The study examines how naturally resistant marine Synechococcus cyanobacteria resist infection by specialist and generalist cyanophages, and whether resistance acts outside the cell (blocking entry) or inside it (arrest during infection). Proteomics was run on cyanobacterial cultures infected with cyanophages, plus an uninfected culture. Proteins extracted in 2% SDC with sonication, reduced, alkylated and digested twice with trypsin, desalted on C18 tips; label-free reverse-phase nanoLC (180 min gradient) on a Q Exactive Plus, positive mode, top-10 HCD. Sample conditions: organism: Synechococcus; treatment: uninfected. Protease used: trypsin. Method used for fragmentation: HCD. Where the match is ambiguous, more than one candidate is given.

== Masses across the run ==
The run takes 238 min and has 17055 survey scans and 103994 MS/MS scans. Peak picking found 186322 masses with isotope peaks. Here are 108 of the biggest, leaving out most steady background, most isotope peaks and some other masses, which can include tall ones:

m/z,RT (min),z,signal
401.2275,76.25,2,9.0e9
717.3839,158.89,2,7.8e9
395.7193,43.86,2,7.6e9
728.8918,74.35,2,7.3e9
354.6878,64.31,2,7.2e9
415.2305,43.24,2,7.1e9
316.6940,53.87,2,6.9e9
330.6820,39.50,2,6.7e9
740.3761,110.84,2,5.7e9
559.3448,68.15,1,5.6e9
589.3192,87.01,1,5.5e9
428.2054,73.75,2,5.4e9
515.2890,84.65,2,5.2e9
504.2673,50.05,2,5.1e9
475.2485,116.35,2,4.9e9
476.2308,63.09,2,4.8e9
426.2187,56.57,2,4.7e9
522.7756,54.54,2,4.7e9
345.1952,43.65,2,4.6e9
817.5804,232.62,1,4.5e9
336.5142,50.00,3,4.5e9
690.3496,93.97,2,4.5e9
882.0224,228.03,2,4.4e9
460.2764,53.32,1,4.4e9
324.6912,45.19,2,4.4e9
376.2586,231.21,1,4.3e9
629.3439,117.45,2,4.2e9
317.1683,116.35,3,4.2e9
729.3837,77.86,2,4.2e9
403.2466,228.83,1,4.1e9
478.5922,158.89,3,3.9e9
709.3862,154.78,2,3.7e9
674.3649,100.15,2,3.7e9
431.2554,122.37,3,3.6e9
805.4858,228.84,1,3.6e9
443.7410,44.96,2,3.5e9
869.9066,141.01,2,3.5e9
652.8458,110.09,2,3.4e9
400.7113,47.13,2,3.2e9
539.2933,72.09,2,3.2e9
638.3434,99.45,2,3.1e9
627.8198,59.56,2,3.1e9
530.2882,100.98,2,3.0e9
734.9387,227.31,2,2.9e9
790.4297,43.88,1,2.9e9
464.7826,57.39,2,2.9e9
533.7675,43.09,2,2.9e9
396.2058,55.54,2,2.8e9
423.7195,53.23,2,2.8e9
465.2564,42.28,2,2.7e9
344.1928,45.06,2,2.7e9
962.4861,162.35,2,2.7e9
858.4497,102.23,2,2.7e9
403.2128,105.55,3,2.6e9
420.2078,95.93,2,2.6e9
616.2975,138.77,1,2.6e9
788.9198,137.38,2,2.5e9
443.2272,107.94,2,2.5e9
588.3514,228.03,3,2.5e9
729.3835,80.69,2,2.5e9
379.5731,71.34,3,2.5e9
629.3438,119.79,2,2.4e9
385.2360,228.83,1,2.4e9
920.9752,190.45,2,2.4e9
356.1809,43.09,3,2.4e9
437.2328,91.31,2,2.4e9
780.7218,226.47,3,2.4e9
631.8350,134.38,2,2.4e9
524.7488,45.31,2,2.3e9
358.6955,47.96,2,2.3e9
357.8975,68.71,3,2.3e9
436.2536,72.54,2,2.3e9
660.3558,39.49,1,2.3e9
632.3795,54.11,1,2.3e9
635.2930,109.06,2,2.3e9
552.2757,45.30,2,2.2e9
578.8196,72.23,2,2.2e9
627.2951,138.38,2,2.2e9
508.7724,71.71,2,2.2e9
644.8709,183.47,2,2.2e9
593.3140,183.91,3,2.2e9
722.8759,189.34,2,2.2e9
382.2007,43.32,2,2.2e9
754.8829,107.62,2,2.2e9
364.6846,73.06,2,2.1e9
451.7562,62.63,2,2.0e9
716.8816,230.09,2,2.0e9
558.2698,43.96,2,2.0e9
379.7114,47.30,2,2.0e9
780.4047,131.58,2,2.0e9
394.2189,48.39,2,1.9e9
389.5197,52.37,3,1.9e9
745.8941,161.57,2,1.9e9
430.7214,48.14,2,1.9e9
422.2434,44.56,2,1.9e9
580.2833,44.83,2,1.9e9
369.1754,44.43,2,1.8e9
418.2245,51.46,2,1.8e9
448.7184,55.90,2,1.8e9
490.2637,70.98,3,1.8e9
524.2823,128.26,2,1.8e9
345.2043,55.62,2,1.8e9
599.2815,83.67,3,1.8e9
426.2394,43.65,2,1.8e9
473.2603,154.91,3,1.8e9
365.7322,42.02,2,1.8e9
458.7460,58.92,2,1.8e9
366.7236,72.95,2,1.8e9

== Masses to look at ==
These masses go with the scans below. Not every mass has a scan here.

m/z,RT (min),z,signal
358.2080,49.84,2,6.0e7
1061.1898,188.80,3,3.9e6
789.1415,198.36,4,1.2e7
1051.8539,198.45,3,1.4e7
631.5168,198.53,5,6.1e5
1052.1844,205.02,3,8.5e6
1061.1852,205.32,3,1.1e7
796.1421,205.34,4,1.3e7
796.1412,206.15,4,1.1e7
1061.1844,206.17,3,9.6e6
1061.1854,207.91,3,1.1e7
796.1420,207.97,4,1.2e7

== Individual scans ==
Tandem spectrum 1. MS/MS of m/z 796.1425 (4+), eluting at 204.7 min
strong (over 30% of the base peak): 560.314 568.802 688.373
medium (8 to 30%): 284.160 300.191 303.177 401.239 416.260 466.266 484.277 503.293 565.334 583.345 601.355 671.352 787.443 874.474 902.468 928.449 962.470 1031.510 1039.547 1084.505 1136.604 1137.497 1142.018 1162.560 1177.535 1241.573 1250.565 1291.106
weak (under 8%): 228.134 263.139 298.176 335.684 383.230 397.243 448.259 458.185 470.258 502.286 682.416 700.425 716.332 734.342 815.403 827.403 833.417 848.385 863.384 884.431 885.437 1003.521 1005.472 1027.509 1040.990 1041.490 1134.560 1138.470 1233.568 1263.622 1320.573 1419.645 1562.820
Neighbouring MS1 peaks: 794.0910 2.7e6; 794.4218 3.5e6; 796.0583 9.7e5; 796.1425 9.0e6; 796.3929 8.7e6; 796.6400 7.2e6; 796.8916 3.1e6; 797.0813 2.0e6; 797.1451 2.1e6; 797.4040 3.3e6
Candidates:
1. SVITTVVGAADSASRFPSASDMES(+27.99)VQGSIQR (fair, 80%)
Peak annotations: internal VQ at 228.134 | b3 at 300.191 | y2 at 303.177 | y6-H2O++ at 335.684 | b4-H2O at 383.230 | b4 at 401.239 | y3 at 416.260 | internal PSASD at 458.185 | b5-H2O at 484.277 | b5 at 502.286 | y4 at 503.293 | y5 at 560.314 | b6-H2O at 583.345 | b6 at 601.355 | y6-NH3 at 671.352 | b7-H2O at 682.416 | y6 at 688.373 | b7 at 700.425 | y7 at 787.443 | y8-NH3 at 885.437 | y8 at 902.468 | y18++ at 1005.472 | y9 at 1031.510 | y19++ at 1040.990 | y19++ iso1 at 1041.490 | y20++ at 1084.505 | y21++ at 1142.018 | y10 at 1162.560 | y22++ at 1177.535 | y24++ at 1241.573 | y25++ at 1291.106 | b16 at 1562.820

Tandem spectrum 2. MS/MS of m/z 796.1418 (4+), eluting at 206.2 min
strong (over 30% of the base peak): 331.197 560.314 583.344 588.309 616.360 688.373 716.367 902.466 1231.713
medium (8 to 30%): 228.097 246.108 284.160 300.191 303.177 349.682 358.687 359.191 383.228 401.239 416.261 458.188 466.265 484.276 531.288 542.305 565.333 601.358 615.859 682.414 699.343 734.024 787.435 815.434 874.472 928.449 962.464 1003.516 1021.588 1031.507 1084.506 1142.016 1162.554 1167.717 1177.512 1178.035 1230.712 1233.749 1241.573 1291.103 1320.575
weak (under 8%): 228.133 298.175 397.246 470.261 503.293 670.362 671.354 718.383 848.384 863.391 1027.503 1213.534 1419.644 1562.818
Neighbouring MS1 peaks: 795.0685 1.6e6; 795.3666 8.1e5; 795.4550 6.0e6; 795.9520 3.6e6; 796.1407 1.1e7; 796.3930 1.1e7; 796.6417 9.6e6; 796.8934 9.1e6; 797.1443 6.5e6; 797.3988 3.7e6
Candidates:
1. SVITTVVGAADSASRFPSASDMESVQGS(+27.99)IQR (tentative, 40%)
2. SVITTVVGAADSASRFPSASDMES(+27.99)VQGSIQR (tentative, 40%)
Too few site-determining ions to place the modification firmly.
Peak annotations (best match): internal SAS-H2O at 228.097 | internal VQ at 228.133 | internal SAS at 246.108 | b3 at 300.191 | y2 at 303.177 | y6-H2O++ at 349.682 | y6++ at 358.687 | b4-H2O at 383.228 | b4 at 401.239 | y3 at 416.261 | internal PSASD at 458.188 | b5-H2O at 484.276 | y4 at 531.288 | b6-H2O at 583.344 | y5 at 588.309 | b6 at 601.358 | b7-H2O at 682.414 | y6-NH3 at 699.343 | y6 at 716.367 | y7 at 815.434 | y8 at 902.466 | y9 at 1031.507 | y20++ at 1084.506 | y21++ at 1142.016 | y10 at 1162.554 | y24++ at 1241.573 | y25++ at 1291.103 | b16 at 1562.818

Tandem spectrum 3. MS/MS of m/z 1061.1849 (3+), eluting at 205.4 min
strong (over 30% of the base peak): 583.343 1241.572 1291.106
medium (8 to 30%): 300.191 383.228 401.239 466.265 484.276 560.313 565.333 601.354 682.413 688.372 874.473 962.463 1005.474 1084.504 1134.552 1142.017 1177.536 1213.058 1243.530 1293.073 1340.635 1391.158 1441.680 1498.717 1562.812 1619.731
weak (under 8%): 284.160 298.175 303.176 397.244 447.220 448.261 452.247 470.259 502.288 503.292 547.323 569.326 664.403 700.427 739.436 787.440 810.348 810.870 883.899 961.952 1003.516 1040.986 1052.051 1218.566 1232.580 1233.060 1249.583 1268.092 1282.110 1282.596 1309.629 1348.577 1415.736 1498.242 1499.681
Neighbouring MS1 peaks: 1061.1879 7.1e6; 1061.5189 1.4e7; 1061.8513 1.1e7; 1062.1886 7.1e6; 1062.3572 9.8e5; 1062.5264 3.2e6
Candidates:
1. SVITTVVGAADSASRFPSAS(+27.99)DMESVQGSIQR (tentative, 45%)
2. SVITTVVGAADSASRFPS(+27.99)ASDMESVQGSIQR (tentative, 45%)
Too few site-determining ions to place the modification firmly.
Peak annotations (best match): b3 at 300.191 | y2 at 303.176 | b4-H2O at 383.228 | b4 at 401.239 | b5-H2O at 484.276 | b5 at 502.288 | y4 at 503.292 | y5 at 560.313 | b6-H2O at 583.343 | b6 at 601.354 | b7-H2O at 682.413 | y6 at 688.372 | b7 at 700.427 | b8-H2O at 739.436 | y7 at 787.440 | y8 at 874.473 | y16++ at 883.899 | y17++ at 961.952 | y9 at 1003.516 | y18++ at 1005.474 | y19++ at 1040.986 | y20++ at 1084.504 | y10 at 1134.552 | y21++ at 1142.017 | y22++ at 1177.536 | y23++ at 1213.058 | y24-NH3++ at 1233.060 | y24++ at 1241.572 | y11 at 1249.583 | y25-NH3++ at 1282.596 | y25++ at 1291.106 | y26++ at 1340.635 | y27++ at 1391.158 | b15 at 1415.736 | y28++ at 1441.680 | b16 at 1562.812 | y15 at 1619.731

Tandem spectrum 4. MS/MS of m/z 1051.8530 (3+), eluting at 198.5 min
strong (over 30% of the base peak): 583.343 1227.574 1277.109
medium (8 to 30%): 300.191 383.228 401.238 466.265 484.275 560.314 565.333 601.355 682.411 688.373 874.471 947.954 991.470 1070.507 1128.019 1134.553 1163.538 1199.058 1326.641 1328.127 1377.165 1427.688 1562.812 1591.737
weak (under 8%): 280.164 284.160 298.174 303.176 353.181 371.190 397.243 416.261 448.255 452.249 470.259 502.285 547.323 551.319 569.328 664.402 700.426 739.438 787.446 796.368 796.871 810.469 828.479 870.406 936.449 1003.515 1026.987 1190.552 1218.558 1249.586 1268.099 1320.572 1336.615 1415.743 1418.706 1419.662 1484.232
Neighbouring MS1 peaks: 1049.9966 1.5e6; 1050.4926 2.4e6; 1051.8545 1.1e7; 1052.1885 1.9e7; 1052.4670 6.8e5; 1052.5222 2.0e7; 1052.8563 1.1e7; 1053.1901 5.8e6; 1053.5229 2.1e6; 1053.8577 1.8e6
Candidates:
1. SVITTVVGAADSASRFPSASDMESVQGSIQR (firm, 99%)
Peak annotations: b3 at 300.191 | y2 at 303.176 | b4-H2O at 383.228 | b4 at 401.238 | y3 at 416.261 | b5-H2O at 484.275 | b5 at 502.285 | y5 at 560.314 | b6-H2O at 583.343 | b6 at 601.355 | b7-H2O at 682.411 | y6 at 688.373 | b7 at 700.426 | b8-H2O at 739.438 | y7 at 787.446 | y15++ at 796.368 | y15++ iso1 at 796.871 | b9-H2O at 810.469 | b9 at 828.479 | y8 at 874.471 | y17++ at 947.954 | y18++ at 991.470 | y9 at 1003.515 | y19++ at 1026.987 | y20++ at 1070.507 | y21++ at 1128.019 | y10 at 1134.553 | y22++ at 1163.538 | y23-NH3++ at 1190.552 | y23++ at 1199.058 | y24-H2O++ at 1218.558 | y24++ at 1227.574 | y11 at 1249.586 | y25-H2O++ at 1268.099 | y25++ at 1277.109 | y26++ at 1326.641 | y12 at 1336.615 | y27++ at 1377.165 | b15 at 1415.743 | y28++ at 1427.688 | y29++ at 1484.232 | b16 at 1562.812 | y15 at 1591.737

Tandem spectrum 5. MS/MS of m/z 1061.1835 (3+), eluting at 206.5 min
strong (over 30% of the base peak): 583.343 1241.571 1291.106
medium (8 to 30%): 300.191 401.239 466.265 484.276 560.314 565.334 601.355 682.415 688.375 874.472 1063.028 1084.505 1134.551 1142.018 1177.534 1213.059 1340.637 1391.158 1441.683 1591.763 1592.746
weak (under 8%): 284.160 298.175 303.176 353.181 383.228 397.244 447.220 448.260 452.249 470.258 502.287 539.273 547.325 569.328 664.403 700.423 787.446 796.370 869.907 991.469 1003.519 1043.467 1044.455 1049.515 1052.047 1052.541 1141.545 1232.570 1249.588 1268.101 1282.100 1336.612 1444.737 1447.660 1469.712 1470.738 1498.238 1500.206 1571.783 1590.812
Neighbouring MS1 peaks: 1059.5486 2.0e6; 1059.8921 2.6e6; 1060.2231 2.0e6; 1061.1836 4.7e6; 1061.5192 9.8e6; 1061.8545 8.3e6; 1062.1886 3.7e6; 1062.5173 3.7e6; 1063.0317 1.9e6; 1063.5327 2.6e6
Against scan 4, the neutral mass is about 27.99 Da heavier. Recurring here: that scan's y8, y9, y10, y11, y12, y15, y15++ and y18++. Shifted by that mass, divided by the ion's charge: scan 4's b16 to 1590.812, y20++ to 1084.505, y21++ to 1142.018, y22++ to 1177.534, y23++ to 1213.059.
Candidates:
1. SVITTVVGAADS(+27.99)ASRFPSASDMESVQGSIQR (fair, 80%)
2. SVITTVVGAADSAS(+27.99)RFPSASDMESVQGSIQR (speculative, 10%)
Too few site-determining ions to place the modification firmly.
Peak annotations (best match): b3 at 300.191 | y2 at 303.176 | b4-H2O at 383.228 | b4 at 401.239 | b5-H2O at 484.276 | b5 at 502.287 | y5 at 560.314 | b6-H2O at 583.343 | b6 at 601.355 | b7-H2O at 682.415 | y6 at 688.375 | b7 at 700.423 | y7 at 787.446 | y15++ at 796.370 | y16++ at 869.907 | y8 at 874.472 | y18++ at 991.469 | y9 at 1003.519 | y20++ at 1084.505 | y10 at 1134.551 | y21++ at 1142.018 | y22++ at 1177.534 | y23++ at 1213.059 | y11-NH3 at 1232.570 | y24++ at 1241.571 | y11 at 1249.588 | y25-H2O++ at 1282.100 | y25++ at 1291.106 | y12 at 1336.612 | y26++ at 1340.637 | y27++ at 1391.158 | y28++ at 1441.683 | y29++ at 1498.238 | b16 at 1590.812 | y15 at 1591.763

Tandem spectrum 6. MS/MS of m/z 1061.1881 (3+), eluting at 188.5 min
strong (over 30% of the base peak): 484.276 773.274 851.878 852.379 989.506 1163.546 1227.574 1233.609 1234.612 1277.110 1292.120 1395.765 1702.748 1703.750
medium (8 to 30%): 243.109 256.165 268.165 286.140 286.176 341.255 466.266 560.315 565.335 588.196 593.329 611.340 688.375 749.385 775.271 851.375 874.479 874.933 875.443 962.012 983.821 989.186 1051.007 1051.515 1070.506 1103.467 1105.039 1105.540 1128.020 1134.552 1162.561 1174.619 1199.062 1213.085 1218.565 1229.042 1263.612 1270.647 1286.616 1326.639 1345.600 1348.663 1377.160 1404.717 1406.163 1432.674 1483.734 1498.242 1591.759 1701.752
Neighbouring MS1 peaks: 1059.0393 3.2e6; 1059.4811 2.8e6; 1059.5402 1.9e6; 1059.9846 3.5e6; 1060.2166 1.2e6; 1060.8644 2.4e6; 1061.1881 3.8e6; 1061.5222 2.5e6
Candidates:
1. SVIT(+27.99)TVVGAADSASRFPSASDMESVQGSIQR (speculative, 20%)
2. S(+27.99)VITTVVGAADSASRFPSASDMESVQGSIQR (speculative, 15%)
Too few site-determining ions to place the modification firmly.
Peak annotations (best match): internal VVG at 256.165 | y5 at 560.315 | b6-H2O at 611.340 | y6 at 688.375 | y8 at 874.479 | y20++ at 1070.506 | y21++ at 1128.020 | y10 at 1134.552 | y22++ at 1163.546 | y23++ at 1199.062 | y24-H2O++ at 1218.565 | y24++ at 1227.574 | y25++ at 1277.110 | y26++ at 1326.639 | y27++ at 1377.160 | y28-H2O++ at 1432.674 | y29++ at 1498.242 | y15 at 1591.759

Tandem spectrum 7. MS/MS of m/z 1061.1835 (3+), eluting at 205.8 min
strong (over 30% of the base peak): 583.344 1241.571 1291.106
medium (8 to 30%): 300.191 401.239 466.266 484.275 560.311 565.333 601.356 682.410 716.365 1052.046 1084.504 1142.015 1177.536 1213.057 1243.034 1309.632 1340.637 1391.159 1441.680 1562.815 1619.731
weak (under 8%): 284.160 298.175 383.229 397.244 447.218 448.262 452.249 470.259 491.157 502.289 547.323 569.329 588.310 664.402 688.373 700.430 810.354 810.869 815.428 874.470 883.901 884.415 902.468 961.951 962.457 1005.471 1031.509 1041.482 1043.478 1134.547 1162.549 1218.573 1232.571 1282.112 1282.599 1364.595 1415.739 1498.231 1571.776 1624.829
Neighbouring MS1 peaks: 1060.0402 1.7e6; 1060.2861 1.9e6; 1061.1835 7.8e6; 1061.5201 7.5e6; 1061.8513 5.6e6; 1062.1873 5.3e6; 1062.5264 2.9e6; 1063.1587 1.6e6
Relative to scan 4, the neutral mass is about 27.99 Da heavier. The peaks in common include that scan's b3, b4, b5, b6, b7, b15 and b16. Moved by the same mass: scan 4's y5 to 588.310, y6 to 716.365, y7 to 815.428, y8 to 902.468, y9 to 1031.509.
Candidates:
1. SVITTVVGAADSASRFPSASDMESVQGS(+27.99)IQR (fair, 75%)
2. SVITTVVGAADSASRFPSASDMES(+27.99)VQGSIQR (speculative, 10%)
Too few site-determining ions to place the modification firmly.
Peak annotations (best match): b3 at 300.191 | b4-H2O at 383.229 | b4 at 401.239 | b5-H2O at 484.275 | b5 at 502.289 | b6-H2O at 583.344 | y5 at 588.310 | b6 at 601.356 | b7-H2O at 682.410 | b7 at 700.430 | y6 at 716.365 | y7 at 815.428 | y16++ at 883.901 | y8 at 902.468 | y17++ at 961.951 | y17++ iso1 at 962.457 | y18++ at 1005.471 | y9 at 1031.509 | y20++ at 1084.504 | y21++ at 1142.015 | y10 at 1162.549 | y22++ at 1177.536 | y23++ at 1213.057 | y24-H2O++ at 1232.571 | y24++ at 1241.571 | y25-NH3++ at 1282.599 | y25++ at 1291.106 | y26++ at 1340.637 | y12 at 1364.595 | y27++ at 1391.159 | b15 at 1415.739 | y28++ at 1441.680 | y29++ at 1498.231 | b16 at 1562.815 | y15 at 1619.731

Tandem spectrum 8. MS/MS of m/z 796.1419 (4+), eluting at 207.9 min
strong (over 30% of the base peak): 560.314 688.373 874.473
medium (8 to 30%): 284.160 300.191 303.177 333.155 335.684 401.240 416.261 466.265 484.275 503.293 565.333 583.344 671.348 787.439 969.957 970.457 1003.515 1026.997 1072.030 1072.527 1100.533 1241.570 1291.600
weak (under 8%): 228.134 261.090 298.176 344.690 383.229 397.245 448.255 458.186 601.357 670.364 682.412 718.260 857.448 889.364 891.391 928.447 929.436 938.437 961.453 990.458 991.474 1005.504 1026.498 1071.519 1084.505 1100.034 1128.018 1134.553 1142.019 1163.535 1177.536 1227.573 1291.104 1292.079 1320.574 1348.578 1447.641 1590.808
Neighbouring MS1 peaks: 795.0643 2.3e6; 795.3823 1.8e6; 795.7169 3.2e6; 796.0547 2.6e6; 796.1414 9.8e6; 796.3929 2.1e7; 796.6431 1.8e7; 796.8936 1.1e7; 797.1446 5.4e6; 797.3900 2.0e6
Relative to scan 4, the neutral mass is about 28.00 Da heavier. The peaks in common include scan 4's y5, y6, y7, y8, y9, y10, y18++ and y19++. Moved by the same mass, divided by the ion's charge: scan 4's b16 to 1590.808, y20++ to 1084.505, y21++ to 1142.019, y22++ to 1177.536, y24++ to 1241.570.
Candidates:
1. SVITTVVGAADS(+27.99)ASRFPSASDMESVQGSIQR (good, 85%)
Peak annotations: internal VQ at 228.134 | internal ME at 261.090 | b3 at 300.191 | y2 at 303.177 | y6-H2O++ at 335.684 | y6++ at 344.690 | b4-H2O at 383.229 | b4 at 401.240 | y3 at 416.261 | internal PSASD at 458.186 | b5-H2O at 484.275 | y4 at 503.293 | y5 at 560.314 | b6-H2O at 583.344 | b6 at 601.357 | y6-H2O at 670.364 | y6-NH3 at 671.348 | b7-H2O at 682.412 | y6 at 688.373 | y7 at 787.439 | y8-NH3 at 857.448 | y8 at 874.473 | y28+++ at 961.453 | y18++ at 991.474 | y9 at 1003.515 | y19++ at 1026.997 | y20++ at 1084.505 | y10 at 1134.553 | y21++ at 1142.019 | y22++ at 1177.536 | y24++ at 1241.570 | y25++ at 1291.104 | y25++ iso1 at 1291.600 | b16 at 1590.808

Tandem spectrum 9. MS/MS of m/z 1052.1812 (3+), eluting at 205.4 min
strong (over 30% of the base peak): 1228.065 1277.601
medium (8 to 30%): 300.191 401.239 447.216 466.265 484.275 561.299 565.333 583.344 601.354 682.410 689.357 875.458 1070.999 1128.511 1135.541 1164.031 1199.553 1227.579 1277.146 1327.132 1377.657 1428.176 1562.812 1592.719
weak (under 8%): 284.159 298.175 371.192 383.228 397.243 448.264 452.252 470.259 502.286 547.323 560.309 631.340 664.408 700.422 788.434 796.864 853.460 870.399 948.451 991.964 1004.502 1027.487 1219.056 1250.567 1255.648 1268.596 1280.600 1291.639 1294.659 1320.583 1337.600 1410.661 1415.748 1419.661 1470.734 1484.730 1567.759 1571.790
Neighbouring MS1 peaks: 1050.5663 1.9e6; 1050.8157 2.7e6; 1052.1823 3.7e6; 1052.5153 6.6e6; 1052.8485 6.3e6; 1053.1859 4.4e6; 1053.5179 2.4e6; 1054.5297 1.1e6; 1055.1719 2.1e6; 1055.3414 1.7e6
Compared with scan 4, this peptide measures about 0.98 Da heavier. The peaks in common include scan 4's b3, b4, b5, b6, b7, b15 and b16. Shifted by that mass: that scan's y5 to 561.299, y6 to 689.357, y8 to 875.458, y9 to 1004.502, y10 to 1135.541.
Candidates:
1. SVITTVVGAADSASRFPSASDMESVQGSIQ(+0.98)R (tentative, 60%)
2. SVITTVVGAADSASRFPSASDMESVQ(+0.98)GSIQR (speculative, 30%)
Too few site-determining ions to place the modification firmly.
Peak annotations (best match): b3 at 300.191 | b4-H2O at 383.228 | b4 at 401.239 | b5-H2O at 484.275 | b5 at 502.286 | y5 at 561.299 | b6-H2O at 583.344 | b6 at 601.354 | b7-H2O at 682.410 | y6 at 689.357 | b7 at 700.422 | y15++ at 796.864 | y16++ at 870.399 | y8 at 875.458 | y17++ at 948.451 | y18++ at 991.964 | y9 at 1004.502 | y19++ at 1027.487 | y20++ at 1070.999 | y21++ at 1128.511 | y10 at 1135.541 | y22++ at 1164.031 | y23++ at 1199.553 | y24-H2O++ at 1219.056 | y24++ at 1228.065 | y11 at 1250.567 | y25-H2O++ at 1268.596 | y25++ at 1277.601 | y12-NH3 at 1320.583 | y26++ at 1327.132 | y12 at 1337.600 | y27++ at 1377.657 | b15 at 1415.748 | y28-NH3++ at 1419.661 | y28++ at 1428.176 | y29++ at 1484.730 | b16 at 1562.812 | y15 at 1592.719

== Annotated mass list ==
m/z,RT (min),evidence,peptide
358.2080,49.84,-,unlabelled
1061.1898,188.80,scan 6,SVIT(+27.99)TVVGAADSASRFPSASDMESVQGSIQR (only a guess)
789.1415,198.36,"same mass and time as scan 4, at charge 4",SVITTVVGAADSASRFPSASDMESVQGSIQR
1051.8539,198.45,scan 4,SVITTVVGAADSASRFPSASDMESVQGSIQR
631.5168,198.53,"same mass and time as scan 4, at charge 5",SVITTVVGAADSASRFPSASDMESVQGSIQR
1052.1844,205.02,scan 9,SVITTVVGAADSASRFPSASDMESVQGSIQ(+0.98)R (site uncertain)
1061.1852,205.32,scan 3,SVITTVVGAADSASRFPSAS(+27.99)DMESVQGSIQR (site uncertain)
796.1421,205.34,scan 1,SVITTVVGAADSASRFPSASDMES(+27.99)VQGSIQR (uncertain)
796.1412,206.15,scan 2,SVITTVVGAADSASRFPSASDMESVQGS(+27.99)IQR (only a guess)
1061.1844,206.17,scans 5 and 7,SVITTVVGAADS(+27.99)ASRFPSASDMESVQGSIQR (site uncertain)
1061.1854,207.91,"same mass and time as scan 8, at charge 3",SVITTVVGAADS(+27.99)ASRFPSASDMESVQGSIQR
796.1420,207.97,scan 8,SVITTVVGAADS(+27.99)ASRFPSASDMESVQGSIQR